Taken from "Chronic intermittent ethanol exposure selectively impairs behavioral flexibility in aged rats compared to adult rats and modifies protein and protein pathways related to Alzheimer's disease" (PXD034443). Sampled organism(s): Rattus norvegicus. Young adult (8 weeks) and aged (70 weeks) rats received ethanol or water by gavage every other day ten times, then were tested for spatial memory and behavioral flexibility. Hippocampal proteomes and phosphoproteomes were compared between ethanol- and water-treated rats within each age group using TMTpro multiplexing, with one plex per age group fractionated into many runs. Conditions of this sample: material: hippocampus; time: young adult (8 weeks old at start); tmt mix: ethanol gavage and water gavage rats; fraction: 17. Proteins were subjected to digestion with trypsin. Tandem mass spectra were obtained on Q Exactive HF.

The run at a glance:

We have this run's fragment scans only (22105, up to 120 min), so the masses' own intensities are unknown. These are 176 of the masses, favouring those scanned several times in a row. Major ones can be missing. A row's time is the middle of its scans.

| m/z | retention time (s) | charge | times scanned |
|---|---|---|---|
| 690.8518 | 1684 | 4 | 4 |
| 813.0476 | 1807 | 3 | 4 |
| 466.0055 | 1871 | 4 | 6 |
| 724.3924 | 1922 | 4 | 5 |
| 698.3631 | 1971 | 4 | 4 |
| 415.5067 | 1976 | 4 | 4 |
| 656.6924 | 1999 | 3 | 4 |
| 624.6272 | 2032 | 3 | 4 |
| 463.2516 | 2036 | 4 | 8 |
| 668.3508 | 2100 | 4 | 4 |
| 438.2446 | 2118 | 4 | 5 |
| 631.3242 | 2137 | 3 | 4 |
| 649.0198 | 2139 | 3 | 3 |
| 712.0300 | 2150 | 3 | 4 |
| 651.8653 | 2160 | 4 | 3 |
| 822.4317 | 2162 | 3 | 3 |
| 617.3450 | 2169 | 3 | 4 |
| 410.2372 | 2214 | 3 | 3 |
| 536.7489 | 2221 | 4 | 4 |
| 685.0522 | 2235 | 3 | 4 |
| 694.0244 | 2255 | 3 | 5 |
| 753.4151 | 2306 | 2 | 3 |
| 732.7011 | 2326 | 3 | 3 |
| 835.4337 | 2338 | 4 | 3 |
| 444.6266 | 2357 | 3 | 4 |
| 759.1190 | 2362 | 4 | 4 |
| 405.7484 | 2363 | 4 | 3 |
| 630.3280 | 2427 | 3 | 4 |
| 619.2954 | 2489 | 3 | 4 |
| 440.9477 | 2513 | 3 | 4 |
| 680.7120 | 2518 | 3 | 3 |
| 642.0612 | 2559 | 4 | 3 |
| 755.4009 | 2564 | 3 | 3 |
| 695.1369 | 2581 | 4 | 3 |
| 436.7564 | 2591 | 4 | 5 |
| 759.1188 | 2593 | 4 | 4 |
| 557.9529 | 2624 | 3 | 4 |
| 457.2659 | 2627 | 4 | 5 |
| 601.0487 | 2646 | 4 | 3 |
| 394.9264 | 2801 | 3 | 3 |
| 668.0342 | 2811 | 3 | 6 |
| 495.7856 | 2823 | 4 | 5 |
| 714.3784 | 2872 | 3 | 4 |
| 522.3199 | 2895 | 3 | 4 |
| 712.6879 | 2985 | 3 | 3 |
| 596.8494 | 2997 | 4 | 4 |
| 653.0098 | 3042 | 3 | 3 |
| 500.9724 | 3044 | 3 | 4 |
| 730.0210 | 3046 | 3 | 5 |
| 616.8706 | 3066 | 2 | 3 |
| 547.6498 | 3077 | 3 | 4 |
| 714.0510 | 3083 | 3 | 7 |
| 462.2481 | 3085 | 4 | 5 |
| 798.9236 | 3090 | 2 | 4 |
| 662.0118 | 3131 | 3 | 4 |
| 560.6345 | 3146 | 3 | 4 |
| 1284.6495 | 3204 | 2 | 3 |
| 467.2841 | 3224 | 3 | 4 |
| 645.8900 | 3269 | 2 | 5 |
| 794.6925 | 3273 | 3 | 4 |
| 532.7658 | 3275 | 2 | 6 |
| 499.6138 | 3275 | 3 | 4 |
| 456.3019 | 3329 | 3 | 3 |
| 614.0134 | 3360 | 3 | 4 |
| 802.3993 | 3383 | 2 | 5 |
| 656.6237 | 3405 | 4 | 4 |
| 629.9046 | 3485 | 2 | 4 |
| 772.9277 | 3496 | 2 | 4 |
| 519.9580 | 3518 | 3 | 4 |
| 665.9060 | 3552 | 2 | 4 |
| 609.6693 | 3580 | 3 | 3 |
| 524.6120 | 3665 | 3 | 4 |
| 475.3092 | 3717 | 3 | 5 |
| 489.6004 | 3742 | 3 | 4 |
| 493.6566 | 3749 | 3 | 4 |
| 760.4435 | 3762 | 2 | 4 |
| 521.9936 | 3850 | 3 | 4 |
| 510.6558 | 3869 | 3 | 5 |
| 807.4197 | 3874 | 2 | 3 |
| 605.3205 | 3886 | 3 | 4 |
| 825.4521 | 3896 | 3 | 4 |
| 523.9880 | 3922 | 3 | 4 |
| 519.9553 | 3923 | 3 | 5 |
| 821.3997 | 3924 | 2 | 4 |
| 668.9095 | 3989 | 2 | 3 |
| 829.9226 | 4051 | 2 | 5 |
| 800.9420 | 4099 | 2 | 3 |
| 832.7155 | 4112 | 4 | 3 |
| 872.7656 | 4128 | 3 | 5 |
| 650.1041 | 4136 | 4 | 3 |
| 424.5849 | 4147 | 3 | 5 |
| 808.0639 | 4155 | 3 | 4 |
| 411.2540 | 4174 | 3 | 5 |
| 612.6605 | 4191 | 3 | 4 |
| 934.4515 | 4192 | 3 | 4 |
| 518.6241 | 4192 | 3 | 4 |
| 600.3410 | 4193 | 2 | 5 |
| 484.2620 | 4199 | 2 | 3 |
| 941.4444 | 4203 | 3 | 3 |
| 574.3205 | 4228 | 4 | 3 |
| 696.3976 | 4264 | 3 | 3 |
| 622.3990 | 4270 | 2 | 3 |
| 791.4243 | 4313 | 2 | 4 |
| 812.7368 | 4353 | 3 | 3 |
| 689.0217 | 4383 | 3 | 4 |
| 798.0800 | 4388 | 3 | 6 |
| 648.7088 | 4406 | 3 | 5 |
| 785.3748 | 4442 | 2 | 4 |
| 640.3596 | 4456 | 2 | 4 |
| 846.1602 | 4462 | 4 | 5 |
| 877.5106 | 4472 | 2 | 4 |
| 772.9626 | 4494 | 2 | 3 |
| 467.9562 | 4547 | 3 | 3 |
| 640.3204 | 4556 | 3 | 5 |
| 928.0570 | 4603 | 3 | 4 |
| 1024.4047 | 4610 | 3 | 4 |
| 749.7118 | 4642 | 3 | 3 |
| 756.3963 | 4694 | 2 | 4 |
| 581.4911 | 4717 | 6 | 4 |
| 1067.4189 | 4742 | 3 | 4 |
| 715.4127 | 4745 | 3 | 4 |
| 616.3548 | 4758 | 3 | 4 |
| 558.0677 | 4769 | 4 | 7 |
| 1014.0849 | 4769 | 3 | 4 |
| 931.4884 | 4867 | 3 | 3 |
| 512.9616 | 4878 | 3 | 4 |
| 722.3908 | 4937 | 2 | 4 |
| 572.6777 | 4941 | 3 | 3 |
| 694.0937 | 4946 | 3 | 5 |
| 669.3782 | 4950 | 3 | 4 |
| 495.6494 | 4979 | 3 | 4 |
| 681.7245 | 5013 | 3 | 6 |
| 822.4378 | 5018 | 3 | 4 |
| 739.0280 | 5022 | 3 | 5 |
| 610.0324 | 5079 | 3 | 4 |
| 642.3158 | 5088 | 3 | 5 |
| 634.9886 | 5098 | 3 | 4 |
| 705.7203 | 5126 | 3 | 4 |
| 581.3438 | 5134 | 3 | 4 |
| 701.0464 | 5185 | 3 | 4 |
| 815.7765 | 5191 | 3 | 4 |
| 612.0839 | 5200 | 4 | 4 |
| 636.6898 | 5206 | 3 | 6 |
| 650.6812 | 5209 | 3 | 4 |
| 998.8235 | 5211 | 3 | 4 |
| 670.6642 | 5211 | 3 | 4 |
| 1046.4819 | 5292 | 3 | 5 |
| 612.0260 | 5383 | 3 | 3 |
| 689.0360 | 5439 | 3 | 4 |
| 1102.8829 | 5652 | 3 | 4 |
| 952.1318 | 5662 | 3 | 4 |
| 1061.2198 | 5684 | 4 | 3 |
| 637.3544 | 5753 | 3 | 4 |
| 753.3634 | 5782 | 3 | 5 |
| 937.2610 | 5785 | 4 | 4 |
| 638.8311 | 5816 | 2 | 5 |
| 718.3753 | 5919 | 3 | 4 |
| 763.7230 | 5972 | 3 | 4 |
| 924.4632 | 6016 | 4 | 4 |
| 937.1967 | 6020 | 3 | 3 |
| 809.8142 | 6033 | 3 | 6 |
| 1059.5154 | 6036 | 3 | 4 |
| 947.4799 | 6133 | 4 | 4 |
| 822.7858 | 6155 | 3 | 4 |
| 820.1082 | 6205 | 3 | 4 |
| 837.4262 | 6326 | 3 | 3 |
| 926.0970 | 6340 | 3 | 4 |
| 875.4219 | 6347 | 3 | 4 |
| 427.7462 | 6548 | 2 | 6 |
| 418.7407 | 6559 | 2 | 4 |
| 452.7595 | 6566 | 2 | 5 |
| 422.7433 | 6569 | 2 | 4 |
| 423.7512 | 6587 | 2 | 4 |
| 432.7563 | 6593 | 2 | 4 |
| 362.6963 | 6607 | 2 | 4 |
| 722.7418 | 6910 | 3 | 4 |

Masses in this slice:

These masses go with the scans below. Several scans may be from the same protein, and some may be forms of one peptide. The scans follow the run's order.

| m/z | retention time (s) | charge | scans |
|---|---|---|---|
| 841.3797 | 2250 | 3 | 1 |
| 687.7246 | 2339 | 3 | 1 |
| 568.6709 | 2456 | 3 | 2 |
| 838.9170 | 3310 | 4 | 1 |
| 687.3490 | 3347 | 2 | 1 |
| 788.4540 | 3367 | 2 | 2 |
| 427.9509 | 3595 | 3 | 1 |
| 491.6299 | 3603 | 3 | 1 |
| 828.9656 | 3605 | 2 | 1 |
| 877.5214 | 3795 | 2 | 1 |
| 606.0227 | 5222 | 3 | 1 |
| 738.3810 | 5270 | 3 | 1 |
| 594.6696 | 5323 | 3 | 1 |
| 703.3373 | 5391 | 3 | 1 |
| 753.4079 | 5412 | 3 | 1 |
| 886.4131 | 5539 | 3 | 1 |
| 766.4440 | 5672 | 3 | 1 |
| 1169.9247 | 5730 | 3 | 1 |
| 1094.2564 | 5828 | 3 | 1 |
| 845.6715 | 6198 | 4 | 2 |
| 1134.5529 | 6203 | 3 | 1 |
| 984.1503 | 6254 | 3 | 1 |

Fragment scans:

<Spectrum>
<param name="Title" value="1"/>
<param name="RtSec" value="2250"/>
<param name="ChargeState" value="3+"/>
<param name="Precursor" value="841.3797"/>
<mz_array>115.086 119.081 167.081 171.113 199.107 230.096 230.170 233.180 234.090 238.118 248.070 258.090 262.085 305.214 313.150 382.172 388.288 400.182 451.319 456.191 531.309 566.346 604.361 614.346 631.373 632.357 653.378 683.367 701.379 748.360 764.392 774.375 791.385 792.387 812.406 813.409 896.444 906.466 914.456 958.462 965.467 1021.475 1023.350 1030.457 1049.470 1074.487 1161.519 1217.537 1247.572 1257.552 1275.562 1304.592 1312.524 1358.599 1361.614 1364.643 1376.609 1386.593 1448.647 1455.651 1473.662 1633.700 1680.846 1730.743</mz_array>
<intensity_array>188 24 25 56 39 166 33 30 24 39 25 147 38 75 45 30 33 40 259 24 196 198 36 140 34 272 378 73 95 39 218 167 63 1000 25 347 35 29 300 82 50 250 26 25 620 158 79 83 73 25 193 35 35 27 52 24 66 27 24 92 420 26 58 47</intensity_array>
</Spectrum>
Proposed sequence: [+304.2071]-PETC[+57.0215]PC[+57.0215]PTGGSC[+57.0215]TC[+57.0215]SDK[+304.2071] (confident)
Source protein: Metallothionein-3 (Mt3, P37361)
Peak assignments: 451.319 is y1 | 566.346 is y2 | 653.378 is y3 | 813.409 is y4 | 914.456 is y5 | 1074.487 is y6 | 1161.519 is y7 | 1275.562 is y9 | 1376.609 is y10 | 1473.662 is y11 | 1633.700 is y12 | 1730.743 is y13 | 531.309 is b2 | 632.357 is b3 | 792.387 is b4 | 1049.470 is b6 | 1247.572 is b8 | 1304.592 is b9 | 1361.614 is b10 | 1448.647 is b11 | 896.444 is y5-H2O | 1257.552 is y9-H2O | 1358.599 is y10-H2O | 1455.651 is y11-H2O | 614.346 is b3-H2O | 774.375 is b4-H2O | 604.361 is a3 | 764.392 is a4 | 1021.475 is a6 | 171.113 is internal PT-CO | 199.107 is internal PT | 230.096 is internal C[+57.0215]P-CO | 234.090 is internal TC[+57.0215]-CO | 248.070 is internal SC[+57.0215] | 258.090 is internal C[+57.0215]P | 262.085 is internal TC[+57.0215] | 313.150 is internal PTGG | 400.182 is internal PTGGS | 456.191 is internal PC[+57.0215]PT | 305.214 is whole tag

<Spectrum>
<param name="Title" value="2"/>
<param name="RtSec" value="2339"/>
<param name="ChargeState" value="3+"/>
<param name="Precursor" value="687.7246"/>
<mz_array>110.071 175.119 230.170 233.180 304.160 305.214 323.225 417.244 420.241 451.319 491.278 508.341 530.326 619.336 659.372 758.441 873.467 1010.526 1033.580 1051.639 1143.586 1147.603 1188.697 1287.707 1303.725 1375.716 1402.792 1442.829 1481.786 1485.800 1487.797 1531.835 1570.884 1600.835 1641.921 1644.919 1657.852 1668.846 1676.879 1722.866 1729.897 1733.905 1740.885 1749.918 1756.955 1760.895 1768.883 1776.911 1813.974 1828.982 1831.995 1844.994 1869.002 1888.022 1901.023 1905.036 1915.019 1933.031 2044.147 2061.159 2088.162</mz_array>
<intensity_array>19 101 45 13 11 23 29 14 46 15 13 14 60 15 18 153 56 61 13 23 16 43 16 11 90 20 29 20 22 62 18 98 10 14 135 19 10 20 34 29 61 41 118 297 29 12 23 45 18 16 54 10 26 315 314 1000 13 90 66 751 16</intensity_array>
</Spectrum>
Proposed sequence: [+304.2071]-DAQK[+304.2071]HDVELLER (confident)
Source protein: Aspartate beta-hydroxylase domain-containing protein 2 (Asphd2, Q5HZW3)
Peak assignments: 175.119 is y1 | 304.160 is y2 | 417.244 is y3 | 530.326 is y4 | 659.372 is y5 | 758.441 is y6 | 873.467 is y7 | 1010.526 is y8 | 1442.829 is y9 | 1570.884 is y10 | 1641.921 is y11 | 420.241 is b1 | 491.278 is b2 | 619.336 is b3 | 1051.639 is b4 | 1188.697 is b5 | 1303.725 is b6 | 1402.792 is b7 | 1531.835 is b8 | 1644.919 is b9 | 2061.159 is prec | 110.071 is immonium H | 305.214 is whole tag

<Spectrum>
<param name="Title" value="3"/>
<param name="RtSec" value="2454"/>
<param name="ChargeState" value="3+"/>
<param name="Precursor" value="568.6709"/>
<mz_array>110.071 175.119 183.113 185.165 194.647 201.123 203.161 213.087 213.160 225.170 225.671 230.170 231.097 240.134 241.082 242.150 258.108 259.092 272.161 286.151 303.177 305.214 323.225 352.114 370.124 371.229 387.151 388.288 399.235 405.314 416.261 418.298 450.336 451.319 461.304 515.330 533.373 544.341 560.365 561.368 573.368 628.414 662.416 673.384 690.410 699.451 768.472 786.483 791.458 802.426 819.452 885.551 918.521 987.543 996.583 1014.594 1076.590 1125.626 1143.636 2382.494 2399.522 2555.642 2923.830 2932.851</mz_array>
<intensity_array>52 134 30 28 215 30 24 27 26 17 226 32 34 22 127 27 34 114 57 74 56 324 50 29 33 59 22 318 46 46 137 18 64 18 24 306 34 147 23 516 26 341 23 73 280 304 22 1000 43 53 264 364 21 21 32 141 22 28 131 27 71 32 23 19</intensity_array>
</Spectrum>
Proposed sequence: K[+304.2071]QEEVSAIVIQR (fairly confident) / [+304.2071]-KQEEVSAIVIQR (doubtful)
These differ only in where the modification sits.
Source protein: Sodium channel protein type 2 subunit alpha (Scn2a, P04775)
Peak assignments under the best match: 175.119 is y1 | 303.177 is y2 | 416.261 is y3 | 515.330 is y4 | 628.414 is y5 | 699.451 is y6 | 786.483 is y7 | 885.551 is y8 | 1014.594 is y9 | 1143.636 is y10 | 561.368 is b2 | 690.410 is b3 | 819.452 is b4 | 918.521 is b5 | 1076.590 is b7 | 286.151 is y2-NH3 | 399.235 is y3-NH3 | 768.472 is y7-H2O | 996.583 is y9-H2O | 1125.626 is y10-H2O | 544.341 is b2-NH3 | 673.384 is b3-NH3 | 802.426 is b4-NH3 | 987.543 is b6-H2O | 405.314 is a1 | 533.373 is a2 | 662.416 is a3 | 791.458 is a4 | 185.165 is internal IV-CO | 213.160 is internal IV | 231.097 is internal EE-CO | 241.082 is internal EE-H2O | 242.150 is internal IQ | 258.108 is internal QE | 259.092 is internal EE | 272.161 is internal SAI | 371.229 is internal VSAI | 387.151 is internal QEE | 305.214 is whole tag

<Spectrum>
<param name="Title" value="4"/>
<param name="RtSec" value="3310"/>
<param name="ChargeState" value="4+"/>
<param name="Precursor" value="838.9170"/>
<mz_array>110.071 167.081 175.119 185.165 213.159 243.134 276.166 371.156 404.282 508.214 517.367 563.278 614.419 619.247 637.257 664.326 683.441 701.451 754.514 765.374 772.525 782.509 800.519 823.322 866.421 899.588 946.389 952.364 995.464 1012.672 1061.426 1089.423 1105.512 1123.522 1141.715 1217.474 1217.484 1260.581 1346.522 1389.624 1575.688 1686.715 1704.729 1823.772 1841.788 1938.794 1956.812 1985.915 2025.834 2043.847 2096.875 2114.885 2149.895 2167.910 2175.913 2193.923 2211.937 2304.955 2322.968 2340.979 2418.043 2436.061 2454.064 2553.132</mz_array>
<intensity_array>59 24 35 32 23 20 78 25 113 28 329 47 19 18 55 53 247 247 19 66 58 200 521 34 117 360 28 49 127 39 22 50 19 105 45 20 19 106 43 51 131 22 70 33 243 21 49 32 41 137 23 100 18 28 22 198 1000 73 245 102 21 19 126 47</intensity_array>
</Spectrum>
Proposed sequence: [+304.2071]-VIPSVVIEPASN[+0.9840]HEGEEHQETTTGTETR (confident)
Source protein: Amphiphysin (Amph, O08838)
Peak assignments: 175.119 is y1 | 276.166 is y2 | 563.278 is y5 | 664.326 is y6 | 765.374 is y7 | 866.421 is y8 | 995.464 is y9 | 1123.522 is y10 | 1260.581 is y11 | 1389.624 is y12 | 1575.688 is y14 | 1704.729 is y15 | 1841.788 is y16 | 1956.812 is y17 | 2043.847 is y18 | 2114.885 is y19 | 2211.937 is y20 | 2340.979 is y21 | 2454.064 is y22 | 2553.132 is y23 | 404.282 is b1 | 517.367 is b2 | 614.419 is b3 | 701.451 is b4 | 800.519 is b5 | 899.588 is b6 | 1012.672 is b7 | 1141.715 is b8 | 1105.512 is y10-H2O | 1686.715 is y15-H2O | 1823.772 is y16-H2O | 1938.794 is y17-H2O | 2025.834 is y18-H2O | 2096.875 is y19-H2O | 2193.923 is y20-H2O | 2322.968 is y21-H2O | 2436.061 is y22-H2O | 683.441 is b4-H2O | 782.509 is b5-H2O | 772.525 is a5 | 185.165 is internal VI-CO | 213.159 is internal VI | 243.134 is internal IE | 371.156 is internal PASN[+0.9840] | 508.214 is internal PASN[+0.9840]H | 637.257 is internal PASN[+0.9840]HE | 110.071 is immonium H

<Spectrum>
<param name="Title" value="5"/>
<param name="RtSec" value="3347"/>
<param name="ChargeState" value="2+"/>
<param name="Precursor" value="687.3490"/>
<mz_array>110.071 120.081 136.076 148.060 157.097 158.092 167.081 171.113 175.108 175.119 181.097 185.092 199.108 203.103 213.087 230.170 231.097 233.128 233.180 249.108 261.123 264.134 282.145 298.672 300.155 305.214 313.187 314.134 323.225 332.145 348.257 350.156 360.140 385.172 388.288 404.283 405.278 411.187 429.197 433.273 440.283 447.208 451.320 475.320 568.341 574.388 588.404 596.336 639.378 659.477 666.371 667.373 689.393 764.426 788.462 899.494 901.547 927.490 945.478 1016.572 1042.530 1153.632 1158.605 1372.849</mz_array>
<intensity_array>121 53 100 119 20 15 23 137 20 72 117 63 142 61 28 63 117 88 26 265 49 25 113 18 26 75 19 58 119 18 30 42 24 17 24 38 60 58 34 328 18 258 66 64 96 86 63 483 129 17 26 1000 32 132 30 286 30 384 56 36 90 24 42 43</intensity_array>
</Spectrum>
Proposed sequence: [+304.2071]-QYAPYPTTE (confident)
Source protein: Secretogranin-1 (Chgb, O35314)
Peak assignments: 148.060 is y1 | 249.108 is y2 | 350.156 is y3 | 447.208 is y4 | 433.273 is b1 | 596.336 is b2 | 667.373 is b3 | 764.426 is b4 | 927.490 is b5 | 231.097 is y2-H2O | 332.145 is y3-H2O | 429.197 is y4-H2O | 405.278 is a1 | 568.341 is a2 | 639.378 is a3 | 899.494 is a5 | 171.113 is internal PT-CO | 175.108 is internal TT-CO | 181.097 is internal PT-H2O | 185.092 is internal TT-H2O | 199.108 is internal PT | 203.103 is internal TT | 233.128 is internal PY-CO | 261.123 is internal PY | 282.145 is internal PTT-H2O | 300.155 is internal PTT | 136.076 is immonium Y | 305.214 is whole tag

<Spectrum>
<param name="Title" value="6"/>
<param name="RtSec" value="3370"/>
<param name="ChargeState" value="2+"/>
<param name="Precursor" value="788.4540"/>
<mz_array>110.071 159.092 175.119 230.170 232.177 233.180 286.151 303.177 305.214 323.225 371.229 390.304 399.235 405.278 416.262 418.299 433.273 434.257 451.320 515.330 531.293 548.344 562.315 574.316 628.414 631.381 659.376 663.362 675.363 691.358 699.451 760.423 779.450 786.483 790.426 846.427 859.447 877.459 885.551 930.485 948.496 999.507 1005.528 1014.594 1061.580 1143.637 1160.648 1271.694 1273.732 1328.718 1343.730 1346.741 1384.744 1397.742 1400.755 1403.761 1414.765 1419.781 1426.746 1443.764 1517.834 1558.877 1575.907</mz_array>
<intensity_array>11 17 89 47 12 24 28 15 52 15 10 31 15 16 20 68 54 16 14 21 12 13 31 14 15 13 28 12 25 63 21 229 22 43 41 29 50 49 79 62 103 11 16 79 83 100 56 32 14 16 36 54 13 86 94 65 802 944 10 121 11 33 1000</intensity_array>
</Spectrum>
Compared with scan 3, the neutral mass is about 128.10 Da lighter. The peaks in common include scan 3's y3, y4, y5, y6, y7, y8, y9 and y10. Shifted by that mass: that scan's b2 to 433.273 (b1 here), b3 to 562.315 (b2 here), b4 to 691.358 (b3 here), b5 to 790.426 (b4 here), b7 to 948.496 (b6 here).
Proposed sequence: [+304.2071]-QEEVSAIVIQR (confident)
Source protein: Sodium channel protein type 2 subunit alpha (Scn2a, P04775)
Peak assignments: 175.119 is y1 | 303.177 is y2 | 416.262 is y3 | 515.330 is y4 | 628.414 is y5 | 699.451 is y6 | 786.483 is y7 | 885.551 is y8 | 1014.594 is y9 | 1143.637 is y10 | 433.273 is b1 | 562.315 is b2 | 691.358 is b3 | 790.426 is b4 | 877.459 is b5 | 948.496 is b6 | 1061.580 is b7 | 1160.648 is b8 | 1273.732 is b9 | 286.151 is y2-NH3 | 399.235 is y3-NH3 | 859.447 is b5-H2O | 930.485 is b6-H2O | 405.278 is a1 | 663.362 is a3 | 779.450 is prec-H2O++ | 1575.907 is prec | 371.229 is internal VSAI | 305.214 is whole tag

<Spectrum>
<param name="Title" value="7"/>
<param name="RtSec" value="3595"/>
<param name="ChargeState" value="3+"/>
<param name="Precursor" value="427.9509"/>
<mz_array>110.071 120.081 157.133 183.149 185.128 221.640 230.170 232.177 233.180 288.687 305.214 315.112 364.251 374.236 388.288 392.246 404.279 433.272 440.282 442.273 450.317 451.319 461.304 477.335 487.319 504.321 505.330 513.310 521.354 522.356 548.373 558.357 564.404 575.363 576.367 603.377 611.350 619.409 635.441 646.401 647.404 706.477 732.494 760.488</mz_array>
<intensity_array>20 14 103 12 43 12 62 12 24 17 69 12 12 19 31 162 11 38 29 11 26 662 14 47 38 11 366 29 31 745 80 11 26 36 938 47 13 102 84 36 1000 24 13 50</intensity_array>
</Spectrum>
Proposed sequence: [+304.2071]-SLAALAK[+304.2071] (confident)
Source protein: Large ribosomal subunit protein bL20m (Mrpl20, A6IUS6)
Peak assignments: 451.319 is y1 | 522.356 is y2 | 635.441 is y3 | 706.477 is y4 | 392.246 is b1 | 505.330 is b2 | 576.367 is b3 | 647.404 is b4 | 760.488 is b5 | 487.319 is b2-H2O | 558.357 is b3-H2O | 364.251 is a1 | 477.335 is a2 | 548.373 is a3 | 619.409 is a4 | 732.494 is a5 | 157.133 is internal LA-CO | 185.128 is internal LA | 305.214 is whole tag

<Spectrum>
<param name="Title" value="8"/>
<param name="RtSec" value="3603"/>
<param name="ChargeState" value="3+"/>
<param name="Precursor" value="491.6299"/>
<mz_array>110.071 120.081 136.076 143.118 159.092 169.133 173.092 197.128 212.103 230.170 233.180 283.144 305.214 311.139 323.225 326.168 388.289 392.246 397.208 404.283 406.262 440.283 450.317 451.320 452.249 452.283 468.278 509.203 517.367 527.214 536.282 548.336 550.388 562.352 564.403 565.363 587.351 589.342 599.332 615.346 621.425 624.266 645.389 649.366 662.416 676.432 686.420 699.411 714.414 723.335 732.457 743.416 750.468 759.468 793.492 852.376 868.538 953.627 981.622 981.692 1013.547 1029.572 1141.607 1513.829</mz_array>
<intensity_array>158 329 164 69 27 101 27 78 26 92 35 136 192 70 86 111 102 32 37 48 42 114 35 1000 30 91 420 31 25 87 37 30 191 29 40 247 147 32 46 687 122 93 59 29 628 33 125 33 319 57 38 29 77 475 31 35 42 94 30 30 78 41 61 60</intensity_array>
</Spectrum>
Proposed sequence: [+304.2071]-YFVPPNK[+304.2071] (confident)
Source protein: Pyruvate dehydrogenase phosphatase regulatory subunit, mitochondrial (Pdpr, A0A8I5ZQQ3)
Peak assignments: 451.320 is y1 | 565.363 is y2 | 662.416 is y3 | 759.468 is y4 | 468.278 is b1 | 615.346 is b2 | 714.414 is b3 | 548.336 is y2-NH3 | 645.389 is y3-NH3 | 440.283 is a1 | 587.351 is a2 | 686.420 is a3 | 169.133 is internal VP-CO | 197.128 is internal VP | 212.103 is internal PN | 120.081 is immonium F | 136.076 is immonium Y | 305.214 is whole tag

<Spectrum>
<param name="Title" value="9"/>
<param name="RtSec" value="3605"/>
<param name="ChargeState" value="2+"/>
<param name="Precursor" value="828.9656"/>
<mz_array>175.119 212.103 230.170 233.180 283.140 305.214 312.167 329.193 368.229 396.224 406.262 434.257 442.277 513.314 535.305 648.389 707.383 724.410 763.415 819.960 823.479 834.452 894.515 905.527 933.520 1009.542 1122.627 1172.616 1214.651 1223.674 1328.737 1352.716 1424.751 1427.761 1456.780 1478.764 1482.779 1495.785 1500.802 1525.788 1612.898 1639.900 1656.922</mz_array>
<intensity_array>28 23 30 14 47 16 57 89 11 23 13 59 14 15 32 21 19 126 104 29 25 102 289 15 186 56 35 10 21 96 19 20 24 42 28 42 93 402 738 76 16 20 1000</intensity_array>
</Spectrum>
Proposed sequence: [+304.2071]-ETIDAVPNAIPGR (confident)
Source protein: RCG33491, isoform CRA_a (Zfp207, A6HHB3)
Peak assignments: 175.119 is y1 | 329.193 is y3 | 442.277 is y4 | 513.314 is y5 | 724.410 is y7 | 823.479 is y8 | 894.515 is y9 | 1009.542 is y10 | 1122.627 is y11 | 1223.674 is y12 | 434.257 is b1 | 535.305 is b2 | 648.389 is b3 | 763.415 is b4 | 834.452 is b5 | 933.520 is b6 | 1328.737 is b10 | 312.167 is y3-NH3 | 707.383 is y7-NH3 | 406.262 is a1 | 905.527 is a6 | 819.960 is prec-H2O++ | 1656.922 is prec | 283.140 is internal PNA | 396.224 is internal PNAI | 305.214 is whole tag

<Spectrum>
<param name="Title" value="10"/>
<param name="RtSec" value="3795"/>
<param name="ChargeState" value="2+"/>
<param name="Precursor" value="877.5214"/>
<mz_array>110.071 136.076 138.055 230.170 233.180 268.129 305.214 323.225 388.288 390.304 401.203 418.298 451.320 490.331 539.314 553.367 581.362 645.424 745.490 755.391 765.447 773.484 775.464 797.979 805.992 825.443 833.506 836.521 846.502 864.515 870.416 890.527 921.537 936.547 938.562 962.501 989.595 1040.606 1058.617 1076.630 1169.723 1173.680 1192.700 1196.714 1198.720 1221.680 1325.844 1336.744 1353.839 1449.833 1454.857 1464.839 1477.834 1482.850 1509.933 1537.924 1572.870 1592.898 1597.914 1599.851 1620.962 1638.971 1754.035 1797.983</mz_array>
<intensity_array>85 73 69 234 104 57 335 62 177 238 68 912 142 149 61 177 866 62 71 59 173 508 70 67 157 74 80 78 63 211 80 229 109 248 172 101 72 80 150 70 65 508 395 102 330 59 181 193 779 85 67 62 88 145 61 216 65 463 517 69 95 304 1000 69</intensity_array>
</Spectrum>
Proposed sequence: [+304.2071]-LYPSVGK[+304.2071]PSTP (confident)
Source protein: Mitochondrial fission process protein 1 (Mtfp1, A0ABK0M5K9)
Peak assignments: 401.203 is y4 | 833.506 is y5 | 890.527 is y6 | 989.595 is y7 | 1076.630 is y8 | 1173.680 is y9 | 1336.744 is y10 | 418.298 is b1 | 581.362 is b2 | 765.447 is b4 | 864.515 is b5 | 921.537 is b6 | 1353.839 is b7 | 1537.924 is b9 | 1638.971 is b10 | 1058.617 is y8-H2O | 846.502 is b5-H2O | 1620.962 is b10-H2O | 390.304 is a1 | 553.367 is a2 | 836.521 is a5 | 1325.844 is a7 | 1509.933 is a9 | 1754.035 is prec | 490.331 is internal GK[+304.2071] | 773.484 is internal PSVGK[+304.2071] | 136.076 is immonium Y | 305.214 is whole tag

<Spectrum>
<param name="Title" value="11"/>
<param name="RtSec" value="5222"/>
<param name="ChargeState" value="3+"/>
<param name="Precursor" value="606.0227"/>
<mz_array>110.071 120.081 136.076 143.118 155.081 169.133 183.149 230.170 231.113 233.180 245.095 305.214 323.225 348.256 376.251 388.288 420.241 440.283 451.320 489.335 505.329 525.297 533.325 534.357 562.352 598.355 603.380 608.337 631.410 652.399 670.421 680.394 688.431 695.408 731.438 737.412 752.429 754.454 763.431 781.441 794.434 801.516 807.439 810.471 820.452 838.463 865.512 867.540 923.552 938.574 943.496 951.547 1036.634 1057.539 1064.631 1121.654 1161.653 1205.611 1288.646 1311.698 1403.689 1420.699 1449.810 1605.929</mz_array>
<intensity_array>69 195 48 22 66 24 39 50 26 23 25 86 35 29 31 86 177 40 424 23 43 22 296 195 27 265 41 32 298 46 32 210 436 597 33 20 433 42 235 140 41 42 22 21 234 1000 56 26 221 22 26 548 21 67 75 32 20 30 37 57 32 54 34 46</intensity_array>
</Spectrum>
Proposed sequence: [+304.2071]-DIFTGLIGPM[+15.9949]K[+304.2071] (confident)
Source protein: Ceruloplasmin (Cp, P13635)
Peak assignments: 451.320 is y1 | 598.355 is y2 | 695.408 is y3 | 752.429 is y4 | 865.512 is y5 | 420.241 is b1 | 533.325 is b2 | 680.394 is b3 | 781.441 is b4 | 838.463 is b5 | 951.547 is b6 | 1064.631 is b7 | 1121.654 is b8 | 534.357 is y2-CH4SO | 631.410 is y3-CH4SO | 688.431 is y4-CH4SO | 801.516 is y5-CH4SO | 763.431 is b4-H2O | 820.452 is b5-H2O | 505.329 is a2 | 652.399 is a3 | 810.471 is a5 | 923.552 is a6 | 1036.634 is a7 | 155.081 is internal GP | 245.095 is internal PM[+15.9949] | 120.081 is immonium F | 305.214 is whole tag

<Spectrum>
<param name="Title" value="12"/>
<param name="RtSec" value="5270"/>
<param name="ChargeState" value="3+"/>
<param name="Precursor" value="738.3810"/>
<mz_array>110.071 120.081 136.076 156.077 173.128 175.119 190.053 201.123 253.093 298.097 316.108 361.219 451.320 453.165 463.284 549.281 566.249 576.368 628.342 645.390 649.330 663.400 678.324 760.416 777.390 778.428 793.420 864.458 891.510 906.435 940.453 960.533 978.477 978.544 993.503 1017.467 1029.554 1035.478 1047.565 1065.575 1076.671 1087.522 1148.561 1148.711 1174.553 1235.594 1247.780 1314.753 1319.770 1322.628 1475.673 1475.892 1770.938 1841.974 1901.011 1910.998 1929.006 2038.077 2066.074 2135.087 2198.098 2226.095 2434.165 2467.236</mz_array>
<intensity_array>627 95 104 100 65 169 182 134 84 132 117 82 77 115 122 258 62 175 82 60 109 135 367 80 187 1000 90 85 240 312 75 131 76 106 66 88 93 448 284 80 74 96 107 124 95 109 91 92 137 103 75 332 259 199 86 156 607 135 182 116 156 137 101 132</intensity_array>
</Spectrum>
Proposed sequence: [+304.2071]-ASLSDLSSLEEVEGMSVR (confident)
Source protein: E3 ubiquitin-protein ligase RNF34 (Rnf34, Q6AYH3)
Peak assignments: 175.119 is y1 | 361.219 is y3 | 549.281 is y5 | 678.324 is y6 | 777.390 is y7 | 906.435 is y8 | 1035.478 is y9 | 1148.561 is y10 | 1235.594 is y11 | 1322.628 is y12 | 463.284 is b2 | 576.368 is b3 | 663.400 is b4 | 778.428 is b5 | 891.510 is b6 | 978.544 is b7 | 1065.575 is b8 | 1017.467 is y9-H2O | 645.390 is b4-H2O | 760.416 is b5-H2O | 960.533 is b7-H2O | 1047.565 is b8-H2O | 173.128 is internal SL-CO | 201.123 is internal SL

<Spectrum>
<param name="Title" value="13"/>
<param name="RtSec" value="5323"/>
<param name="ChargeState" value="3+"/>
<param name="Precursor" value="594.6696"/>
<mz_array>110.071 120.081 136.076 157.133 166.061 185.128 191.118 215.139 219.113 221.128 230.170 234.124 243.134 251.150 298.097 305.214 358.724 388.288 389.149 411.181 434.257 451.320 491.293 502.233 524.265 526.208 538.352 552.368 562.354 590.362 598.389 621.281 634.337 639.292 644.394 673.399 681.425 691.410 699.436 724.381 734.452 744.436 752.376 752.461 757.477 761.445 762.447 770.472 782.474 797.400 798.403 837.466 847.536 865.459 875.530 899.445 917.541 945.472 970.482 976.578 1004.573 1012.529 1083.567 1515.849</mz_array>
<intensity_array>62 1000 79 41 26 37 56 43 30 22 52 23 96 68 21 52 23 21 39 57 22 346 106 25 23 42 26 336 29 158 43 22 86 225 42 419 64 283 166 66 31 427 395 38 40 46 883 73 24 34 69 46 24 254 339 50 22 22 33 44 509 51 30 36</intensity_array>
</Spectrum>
Proposed sequence: IHC[+57.0215]LDILFAFTK[+304.2071] (confident)
Source protein: Sodium channel protein type 2 subunit alpha (Scn2a, P04775) (or a close relative)
Peak assignments: 451.320 is y1 | 552.368 is y2 | 699.436 is y3 | 770.472 is y4 | 917.541 is y5 | 251.150 is b2 | 411.181 is b3 | 524.265 is b4 | 639.292 is b5 | 752.376 is b6 | 865.459 is b7 | 1012.529 is b8 | 1083.567 is b9 | 681.425 is y3-H2O | 752.461 is y4-H2O | 621.281 is b5-H2O | 724.381 is a6 | 837.466 is a7 | 191.118 is internal FA-CO | 219.113 is internal FA | 298.097 is internal HC[+57.0215] | 389.149 is internal C[+57.0215]LD | 502.233 is internal C[+57.0215]LDI | 526.208 is internal HC[+57.0215]LD | 110.071 is immonium H | 120.081 is immonium F | 305.214 is whole tag

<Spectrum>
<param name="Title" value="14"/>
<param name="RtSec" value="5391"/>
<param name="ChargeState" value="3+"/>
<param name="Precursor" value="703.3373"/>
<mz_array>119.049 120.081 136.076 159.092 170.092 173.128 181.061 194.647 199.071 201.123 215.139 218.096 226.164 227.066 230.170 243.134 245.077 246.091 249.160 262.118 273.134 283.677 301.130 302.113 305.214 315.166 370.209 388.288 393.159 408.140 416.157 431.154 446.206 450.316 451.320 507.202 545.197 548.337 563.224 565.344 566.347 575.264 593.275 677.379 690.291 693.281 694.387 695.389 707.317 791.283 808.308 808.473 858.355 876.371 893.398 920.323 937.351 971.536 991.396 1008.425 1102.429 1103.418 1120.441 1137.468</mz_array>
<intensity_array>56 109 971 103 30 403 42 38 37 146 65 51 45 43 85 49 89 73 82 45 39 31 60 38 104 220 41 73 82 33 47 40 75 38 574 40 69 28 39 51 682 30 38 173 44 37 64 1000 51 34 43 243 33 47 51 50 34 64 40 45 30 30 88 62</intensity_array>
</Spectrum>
Proposed sequence: TVNMFNWDEYIEDK[+304.2071] (confident)
Source protein: Sodium channel protein type 2 subunit alpha (Scn2a, P04775)
Peak assignments: 451.320 is y1 | 226.164 is y1++ | 566.347 is y2 | 283.677 is y2++ | 695.389 is y3 | 808.473 is y4 | 971.536 is y5 | 201.123 is b2 | 315.166 is b3 | 446.206 is b4 | 593.275 is b5 | 707.317 is b6 | 893.398 is b7 | 1008.425 is b8 | 1137.468 is b9 | 548.337 is y2-H2O | 677.379 is y3-H2O | 575.264 is b5-H2O | 690.291 is b6-NH3 | 876.371 is b7-NH3 | 991.396 is b8-NH3 | 1120.441 is b9-NH3 | 173.128 is a2 | 215.139 is internal IE-CO | 218.096 is internal NM-CO | 227.066 is internal DE-H2O | 243.134 is internal IE | 245.077 is internal DE | 246.091 is internal NM | 262.118 is internal FN | 273.134 is internal NW-CO | 301.130 is internal NW | 302.113 is internal WD | 393.159 is internal NMF | 408.140 is internal DEY | 416.157 is internal NWD | 431.154 is internal WDE | 507.202 is internal NMFN | 545.197 is internal NWDE | 563.224 is internal FNWD | 120.081 is immonium F | 136.076 is immonium Y | 159.092 is immonium W | 305.214 is whole tag

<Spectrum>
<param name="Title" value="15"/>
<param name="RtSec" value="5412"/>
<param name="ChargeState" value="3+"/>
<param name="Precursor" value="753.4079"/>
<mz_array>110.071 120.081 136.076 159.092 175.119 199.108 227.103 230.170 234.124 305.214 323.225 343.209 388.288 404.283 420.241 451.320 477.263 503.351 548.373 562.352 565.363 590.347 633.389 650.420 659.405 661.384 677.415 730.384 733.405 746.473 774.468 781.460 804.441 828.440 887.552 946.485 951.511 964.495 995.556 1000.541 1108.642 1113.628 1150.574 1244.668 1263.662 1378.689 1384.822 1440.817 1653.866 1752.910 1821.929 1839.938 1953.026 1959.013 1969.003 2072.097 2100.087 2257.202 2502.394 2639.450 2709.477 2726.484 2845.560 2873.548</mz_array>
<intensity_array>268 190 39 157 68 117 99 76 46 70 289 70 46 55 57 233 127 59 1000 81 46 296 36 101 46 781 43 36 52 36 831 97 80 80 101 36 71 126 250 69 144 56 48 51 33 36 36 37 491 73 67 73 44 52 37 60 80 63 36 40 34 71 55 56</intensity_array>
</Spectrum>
Proposed sequence: [+304.2071]-VVFMVDLWHPNVAAAER (confident)
Source protein: Aspartate beta-hydroxylase domain-containing protein 2 (Asphd2, Q5HZW3)
Peak assignments: 175.119 is y1 | 730.384 is y7 | 964.495 is y9 | 1150.574 is y10 | 1263.662 is y11 | 1378.689 is y12 | 404.283 is b1 | 503.351 is b2 | 650.420 is b3 | 781.460 is b4 | 995.556 is b6 | 1108.642 is b7 | 946.485 is y9-H2O | 110.071 is immonium H | 120.081 is immonium F | 159.092 is immonium W | 305.214 is whole tag

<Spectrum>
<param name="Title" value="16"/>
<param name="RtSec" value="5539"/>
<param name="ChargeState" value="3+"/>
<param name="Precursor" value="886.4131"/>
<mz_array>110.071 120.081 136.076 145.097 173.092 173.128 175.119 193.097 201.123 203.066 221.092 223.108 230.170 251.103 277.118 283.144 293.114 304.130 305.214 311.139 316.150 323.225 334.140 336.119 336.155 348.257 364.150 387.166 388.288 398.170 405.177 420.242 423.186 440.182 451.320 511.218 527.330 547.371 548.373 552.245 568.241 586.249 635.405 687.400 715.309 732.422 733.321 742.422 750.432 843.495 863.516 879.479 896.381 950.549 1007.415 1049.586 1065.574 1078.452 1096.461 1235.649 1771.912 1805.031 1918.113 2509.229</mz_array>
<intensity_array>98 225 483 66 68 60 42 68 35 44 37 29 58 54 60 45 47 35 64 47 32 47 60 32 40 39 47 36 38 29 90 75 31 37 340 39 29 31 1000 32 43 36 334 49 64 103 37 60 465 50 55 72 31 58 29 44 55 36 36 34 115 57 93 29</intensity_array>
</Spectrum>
Proposed sequence: no reliable match

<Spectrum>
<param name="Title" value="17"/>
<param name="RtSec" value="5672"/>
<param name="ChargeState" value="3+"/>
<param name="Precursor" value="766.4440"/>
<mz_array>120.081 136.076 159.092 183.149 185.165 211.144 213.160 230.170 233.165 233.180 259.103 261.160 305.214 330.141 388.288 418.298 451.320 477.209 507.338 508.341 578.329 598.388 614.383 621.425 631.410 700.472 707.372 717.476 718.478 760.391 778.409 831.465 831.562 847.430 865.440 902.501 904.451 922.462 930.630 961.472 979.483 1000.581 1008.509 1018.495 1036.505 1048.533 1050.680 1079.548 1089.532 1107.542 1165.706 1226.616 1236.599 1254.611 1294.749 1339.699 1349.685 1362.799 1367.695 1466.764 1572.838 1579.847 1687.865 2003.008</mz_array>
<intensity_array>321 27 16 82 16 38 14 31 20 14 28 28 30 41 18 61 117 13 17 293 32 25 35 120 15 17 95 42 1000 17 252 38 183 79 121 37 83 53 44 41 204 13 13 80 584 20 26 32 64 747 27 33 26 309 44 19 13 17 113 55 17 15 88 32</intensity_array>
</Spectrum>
Proposed sequence: [+304.2071]-IC[+57.0215]EASGGGAFLVLPLGK[+304.2071] (confident)
Source protein: Coronin-1A (Coro1a, Q91ZN1)
Peak assignments: 451.320 is y1 | 508.341 is y2 | 621.425 is y3 | 718.478 is y4 | 831.562 is y5 | 930.630 is y6 | 631.410 is y9++ | 418.298 is b1 | 578.329 is b2 | 707.372 is b3 | 778.409 is b4 | 865.440 is b5 | 922.462 is b6 | 979.483 is b7 | 1036.505 is b8 | 1107.542 is b9 | 1254.611 is b10 | 1367.695 is b11 | 1466.764 is b12 | 1579.847 is b13 | 700.472 is y4-H2O | 760.391 is b4-H2O | 847.430 is b5-H2O | 904.451 is b6-H2O | 961.472 is b7-H2O | 1018.495 is b8-H2O | 1089.532 is b9-H2O | 1236.599 is b10-H2O | 1349.685 is b11-H2O | 1008.509 is a8 | 1079.548 is a9 | 1226.616 is a10 | 1339.699 is a11 | 183.149 is internal LP-CO | 185.165 is internal LV-CO | 211.144 is internal LP | 213.160 is internal LV | 233.165 is internal FL-CO | 259.103 is internal SGGG | 261.160 is internal FL | 120.081 is immonium F | 305.214 is whole tag

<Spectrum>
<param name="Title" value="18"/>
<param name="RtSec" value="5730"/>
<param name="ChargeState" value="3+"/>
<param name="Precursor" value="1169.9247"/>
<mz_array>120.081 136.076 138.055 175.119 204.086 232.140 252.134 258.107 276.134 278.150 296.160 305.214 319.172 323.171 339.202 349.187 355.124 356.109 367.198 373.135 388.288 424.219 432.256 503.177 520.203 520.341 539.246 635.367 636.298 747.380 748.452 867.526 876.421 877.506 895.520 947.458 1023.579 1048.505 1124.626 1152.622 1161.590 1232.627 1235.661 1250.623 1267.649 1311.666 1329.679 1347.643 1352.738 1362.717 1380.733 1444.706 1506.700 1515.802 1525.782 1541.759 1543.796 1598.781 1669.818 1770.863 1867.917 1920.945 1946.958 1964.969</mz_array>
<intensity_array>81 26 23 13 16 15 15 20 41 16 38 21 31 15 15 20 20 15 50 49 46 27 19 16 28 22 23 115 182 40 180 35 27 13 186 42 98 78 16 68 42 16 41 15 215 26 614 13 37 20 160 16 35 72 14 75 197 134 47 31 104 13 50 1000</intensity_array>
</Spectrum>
Proposed sequence: K[+304.2071]SDLFQEDLYPPTAGPDPALTAEEWLSGR (confident)
Source protein: Coronin-1A (Coro1a, Q91ZN1)
Peak assignments: 175.119 is y1 | 232.140 is y2 | 319.172 is y3 | 432.256 is y4 | 747.380 is y6 | 876.421 is y7 | 947.458 is y8 | 1048.505 is y9 | 1161.590 is y10 | 1232.627 is y11 | 1329.679 is y12 | 1444.706 is y13 | 1541.759 is y14 | 1598.781 is y15 | 1669.818 is y16 | 1770.863 is y17 | 1867.917 is y18 | 1964.969 is y19 | 520.341 is b2 | 635.367 is b3 | 748.452 is b4 | 895.520 is b5 | 1023.579 is b6 | 1152.622 is b7 | 1267.649 is b8 | 1380.733 is b9 | 1543.796 is b10 | 1311.666 is y12-H2O | 1946.958 is y19-H2O | 877.506 is b5-H2O | 1250.623 is b8-NH3 | 1362.717 is b9-H2O | 1525.782 is b10-H2O | 867.526 is a5 | 1124.626 is a7 | 1352.738 is a9 | 1515.802 is a10 | 258.107 is internal QE | 276.134 is internal FQ | 278.150 is internal PPT-H2O | 296.160 is internal PPT | 355.124 is internal QED-H2O | 367.198 is internal PPTA | 373.135 is internal QED | 424.219 is internal PPTAG | 520.203 is internal FQED | 539.246 is internal PTAGPD | 120.081 is immonium F | 136.076 is immonium Y | 305.214 is whole tag

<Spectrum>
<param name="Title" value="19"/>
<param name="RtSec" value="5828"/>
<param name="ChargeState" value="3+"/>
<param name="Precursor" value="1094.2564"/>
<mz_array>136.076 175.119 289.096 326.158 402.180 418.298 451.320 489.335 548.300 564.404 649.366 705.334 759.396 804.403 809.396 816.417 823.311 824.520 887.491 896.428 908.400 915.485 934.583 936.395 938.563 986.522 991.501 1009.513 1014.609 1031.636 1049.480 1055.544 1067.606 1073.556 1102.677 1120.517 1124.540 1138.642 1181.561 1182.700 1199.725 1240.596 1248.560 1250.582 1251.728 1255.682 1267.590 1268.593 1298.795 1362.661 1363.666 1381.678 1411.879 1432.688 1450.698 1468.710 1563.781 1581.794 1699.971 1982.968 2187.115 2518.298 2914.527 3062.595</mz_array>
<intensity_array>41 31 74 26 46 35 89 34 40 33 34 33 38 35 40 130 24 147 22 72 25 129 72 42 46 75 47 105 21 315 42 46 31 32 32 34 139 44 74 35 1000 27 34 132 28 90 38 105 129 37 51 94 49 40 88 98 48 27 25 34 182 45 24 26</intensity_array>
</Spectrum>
Proposed sequence: [+304.2071]-LAC[+57.0215]C[+57.0215]SLDGSISLC[+57.0215]QLVPAPPTVLHVLR (confident)
Source protein: WD repeat domain 13 (Wdr13, G3V6Q3)
Peak assignments: 175.119 is y1 | 934.583 is y8 | 1031.636 is y9 | 1102.677 is y10 | 1199.725 is y11 | 1298.795 is y12 | 1411.879 is y13 | 1699.971 is y15 | 418.298 is b1 | 489.335 is b2 | 649.366 is b3 | 809.396 is b4 | 896.428 is b5 | 1009.513 is b6 | 1124.540 is b7 | 1181.561 is b8 | 1268.593 is b9 | 1381.678 is b10 | 1468.710 is b11 | 1581.794 is b12 | 1982.968 is b15 | 1014.609 is y9-NH3 | 1182.700 is y11-NH3 | 991.501 is b6-H2O | 1250.582 is b9-H2O | 1363.666 is b10-H2O | 1450.698 is b11-H2O | 1563.781 is b12-H2O | 1240.596 is a9 | 289.096 is internal C[+57.0215]Q | 402.180 is internal LC[+57.0215]Q

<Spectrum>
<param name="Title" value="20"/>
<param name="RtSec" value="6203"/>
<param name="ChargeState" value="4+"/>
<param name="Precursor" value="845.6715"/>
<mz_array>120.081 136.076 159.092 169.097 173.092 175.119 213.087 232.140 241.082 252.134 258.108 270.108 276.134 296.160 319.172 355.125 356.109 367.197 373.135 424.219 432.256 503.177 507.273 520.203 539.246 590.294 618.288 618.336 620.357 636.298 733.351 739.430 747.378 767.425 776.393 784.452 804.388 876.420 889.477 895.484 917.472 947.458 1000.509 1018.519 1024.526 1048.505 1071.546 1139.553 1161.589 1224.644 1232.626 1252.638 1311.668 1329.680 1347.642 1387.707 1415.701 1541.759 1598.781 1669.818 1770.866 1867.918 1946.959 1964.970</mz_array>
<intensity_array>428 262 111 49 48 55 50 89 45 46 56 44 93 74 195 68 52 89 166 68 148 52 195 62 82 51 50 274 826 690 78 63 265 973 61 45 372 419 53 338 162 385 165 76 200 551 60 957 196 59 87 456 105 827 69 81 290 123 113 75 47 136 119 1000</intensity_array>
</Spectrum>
Against scan 18, the neutral mass is about 128.10 Da lighter. Shared peaks include scan 18's y11, y12, y14, y15, y16, y17, y18 and y19. Shifted by that mass: scan 18's b3 to 507.273 (b2 here), b4 to 620.357 (b3 here), b5 to 767.425 (b4 here), b6 to 895.484 (b5 here), b7 to 1024.526 (b6 here).
Proposed sequence: [+304.2071]-SDLFQEDLYPPTAGPDPALTAEEWLSGR (confident)
Source protein: Coronin-1A (Coro1a, Q91ZN1)
Peak assignments: 175.119 is y1 | 232.140 is y2 | 319.172 is y3 | 432.256 is y4 | 618.336 is y5 | 747.378 is y6 | 876.420 is y7 | 947.458 is y8 | 1048.505 is y9 | 1161.589 is y10 | 1232.626 is y11 | 1329.680 is y12 | 1541.759 is y14 | 1598.781 is y15 | 1669.818 is y16 | 1770.866 is y17 | 1867.918 is y18 | 1964.970 is y19 | 507.273 is b2 | 620.357 is b3 | 767.425 is b4 | 895.484 is b5 | 1024.526 is b6 | 1139.553 is b7 | 1252.638 is b8 | 1415.701 is b9 | 1311.668 is y12-H2O | 1946.959 is y19-H2O | 739.430 is a4 | 1224.644 is a8 | 1387.707 is a9 | 169.097 is internal PA | 173.092 is internal TA | 213.087 is internal PD | 258.108 is internal QE | 270.108 is internal GPD | 276.134 is internal FQ | 296.160 is internal PPT | 355.125 is internal QED-H2O | 367.197 is internal PPTA | 373.135 is internal QED | 424.219 is internal PPTAG | 520.203 is internal FQED | 539.246 is internal PTAGPD | 120.081 is immonium F | 136.076 is immonium Y | 159.092 is immonium W

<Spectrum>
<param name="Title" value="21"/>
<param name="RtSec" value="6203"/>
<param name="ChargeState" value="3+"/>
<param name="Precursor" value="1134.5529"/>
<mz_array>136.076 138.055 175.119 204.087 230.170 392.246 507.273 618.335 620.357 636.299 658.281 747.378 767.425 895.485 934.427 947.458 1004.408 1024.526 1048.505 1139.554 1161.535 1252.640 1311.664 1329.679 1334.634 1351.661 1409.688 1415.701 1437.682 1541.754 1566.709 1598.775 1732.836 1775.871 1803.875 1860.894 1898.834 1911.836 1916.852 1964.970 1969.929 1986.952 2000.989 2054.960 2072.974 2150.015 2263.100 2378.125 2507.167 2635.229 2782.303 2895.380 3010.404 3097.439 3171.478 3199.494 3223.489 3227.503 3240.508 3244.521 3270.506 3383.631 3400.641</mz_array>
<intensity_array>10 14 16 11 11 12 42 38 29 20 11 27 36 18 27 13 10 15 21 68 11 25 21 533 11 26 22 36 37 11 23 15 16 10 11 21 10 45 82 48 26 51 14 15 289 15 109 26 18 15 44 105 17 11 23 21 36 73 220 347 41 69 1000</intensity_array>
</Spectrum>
Proposed sequence: not identified

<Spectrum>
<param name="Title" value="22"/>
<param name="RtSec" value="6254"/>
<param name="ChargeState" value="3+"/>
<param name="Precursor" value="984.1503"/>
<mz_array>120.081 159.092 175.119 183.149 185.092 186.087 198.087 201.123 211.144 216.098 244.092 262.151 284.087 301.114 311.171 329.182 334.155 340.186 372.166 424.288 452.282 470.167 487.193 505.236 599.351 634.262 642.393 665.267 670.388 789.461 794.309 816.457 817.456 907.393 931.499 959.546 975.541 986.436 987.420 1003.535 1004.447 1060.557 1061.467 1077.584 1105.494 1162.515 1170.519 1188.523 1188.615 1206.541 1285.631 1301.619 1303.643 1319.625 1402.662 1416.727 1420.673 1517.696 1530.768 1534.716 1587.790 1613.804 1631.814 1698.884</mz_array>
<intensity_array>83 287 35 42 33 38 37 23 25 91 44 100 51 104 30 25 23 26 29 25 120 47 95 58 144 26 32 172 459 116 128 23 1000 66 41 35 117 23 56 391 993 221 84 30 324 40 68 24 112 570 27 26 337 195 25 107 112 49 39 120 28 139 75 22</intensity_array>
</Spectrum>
Proposed sequence: [+304.2071]-FFAFWGQDLNTLTTPLEC[+57.0215]GGESR (confident)
Source protein: Pyruvate dehydrogenase phosphatase regulatory subunit, mitochondrial (Pdpr, A0A8I5ZQQ3)
Peak assignments: 175.119 is y1 | 262.151 is y2 | 505.236 is y5 | 665.267 is y6 | 794.309 is y7 | 907.393 is y8 | 1004.447 is y9 | 1105.494 is y10 | 1206.541 is y11 | 1319.625 is y12 | 1420.673 is y13 | 1534.716 is y14 | 452.282 is b1 | 599.351 is b2 | 670.388 is b3 | 817.456 is b4 | 1003.535 is b5 | 1060.557 is b6 | 1188.615 is b7 | 1303.643 is b8 | 1416.727 is b9 | 1530.768 is b10 | 1631.814 is b11 | 216.098 is y4-NH3++ | 986.436 is y9-H2O | 987.420 is y9-NH3 | 1188.523 is y11-H2O | 1301.619 is y12-H2O | 1402.662 is y13-H2O | 1517.696 is y14-NH3 | 1285.631 is b8-H2O | 1613.804 is b11-H2O | 424.288 is a1 | 642.393 is a3 | 789.461 is a4 | 975.541 is a5 | 183.149 is internal PL-CO | 186.087 is internal GQ | 211.144 is internal PL | 244.092 is internal QD | 301.114 is internal GQD | 311.171 is internal LNT-H2O | 329.182 is internal LNT | 334.155 is internal FW | 340.186 is internal PLE | 372.166 is internal WGQ | 487.193 is internal WGQD | 120.081 is immonium F | 159.092 is immonium W

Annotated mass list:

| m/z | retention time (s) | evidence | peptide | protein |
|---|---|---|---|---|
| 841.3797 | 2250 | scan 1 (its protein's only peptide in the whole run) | [+304.2071]-PETC[+57.0215]PC[+57.0215]PTGGSC[+57.0215]TC[+57.0215]SDK[+304.2071] | Mt3 (rests on one peptide) |
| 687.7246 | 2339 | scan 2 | [+304.2071]-DAQK[+304.2071]HDVELLER | Asphd2 |
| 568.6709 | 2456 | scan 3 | K[+304.2071]QEEVSAIVIQR (site uncertain) | Scn2a |
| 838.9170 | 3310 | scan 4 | [+304.2071]-VIPSVVIEPASN[+0.9840]HEGEEHQETTTGTETR | Amph |
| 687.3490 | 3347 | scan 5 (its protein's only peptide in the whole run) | [+304.2071]-QYAPYPTTE | Chgb (rests on one peptide) |
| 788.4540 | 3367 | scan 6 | [+304.2071]-QEEVSAIVIQR | Scn2a |
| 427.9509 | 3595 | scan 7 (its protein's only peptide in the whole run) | [+304.2071]-SLAALAK[+304.2071] | Mrpl20 (rests on one peptide) |
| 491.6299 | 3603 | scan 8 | [+304.2071]-YFVPPNK[+304.2071] | Pdpr |
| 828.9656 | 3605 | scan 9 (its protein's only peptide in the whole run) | [+304.2071]-ETIDAVPNAIPGR | Zfp207 (rests on one peptide) |
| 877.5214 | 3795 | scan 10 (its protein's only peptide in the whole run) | [+304.2071]-LYPSVGK[+304.2071]PSTP | Mtfp1 (rests on one peptide) |
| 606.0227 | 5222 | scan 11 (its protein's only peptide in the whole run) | [+304.2071]-DIFTGLIGPM[+15.9949]K[+304.2071] | Cp (rests on one peptide) |
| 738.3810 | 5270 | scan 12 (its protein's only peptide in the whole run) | [+304.2071]-ASLSDLSSLEEVEGMSVR | Rnf34 (rests on one peptide) |
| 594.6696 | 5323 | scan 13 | IHC[+57.0215]LDILFAFTK[+304.2071] | Scn2a (or a close relative) |
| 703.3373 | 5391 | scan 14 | TVNMFNWDEYIEDK[+304.2071] | Scn2a |
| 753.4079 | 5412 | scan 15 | [+304.2071]-VVFMVDLWHPNVAAAER | Asphd2 |
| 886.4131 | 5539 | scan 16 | unassigned | - |
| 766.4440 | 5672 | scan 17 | [+304.2071]-IC[+57.0215]EASGGGAFLVLPLGK[+304.2071] | Coro1a |
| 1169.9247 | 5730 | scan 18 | K[+304.2071]SDLFQEDLYPPTAGPDPALTAEEWLSGR | Coro1a |
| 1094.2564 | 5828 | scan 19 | [+304.2071]-LAC[+57.0215]C[+57.0215]SLDGSISLC[+57.0215]QLVPAPPTVLHVLR | Wdr13 |
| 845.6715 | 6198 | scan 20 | [+304.2071]-SDLFQEDLYPPTAGPDPALTAEEWLSGR | Coro1a |
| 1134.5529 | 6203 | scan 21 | unassigned | - |
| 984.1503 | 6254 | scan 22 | [+304.2071]-FFAFWGQDLNTLTTPLEC[+57.0215]GGESR | Pdpr |

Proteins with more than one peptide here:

- Scans 2 and 15: 2 peptides of Aspartate beta-hydroxylase domain-containing protein 2 (Asphd2, Q5HZW3). These scans cover residues 156-167 and 316-332 of its 343 residues.
- Scans 3, 6, 13 and 14: 4 peptides of Sodium channel protein type 2 subunit alpha (Scn2a, P04775). These scans cover residues 310-323, 1852-1863 and 1903-1914 of its 2005 residues. 1 of the peptides could also come from a close relative.
- Scans 8 and 22: 2 peptides of Pyruvate dehydrogenase phosphatase regulatory subunit, mitochondrial (Pdpr, A0A8I5ZQQ3). These scans cover residues 533-539 and 767-789 of its 928 residues.
- Scans 17, 18 and 20: 3 peptides of Coronin-1A (Coro1a, Q91ZN1). These scans cover residues 50-66 and 355-383 of its 461 residues.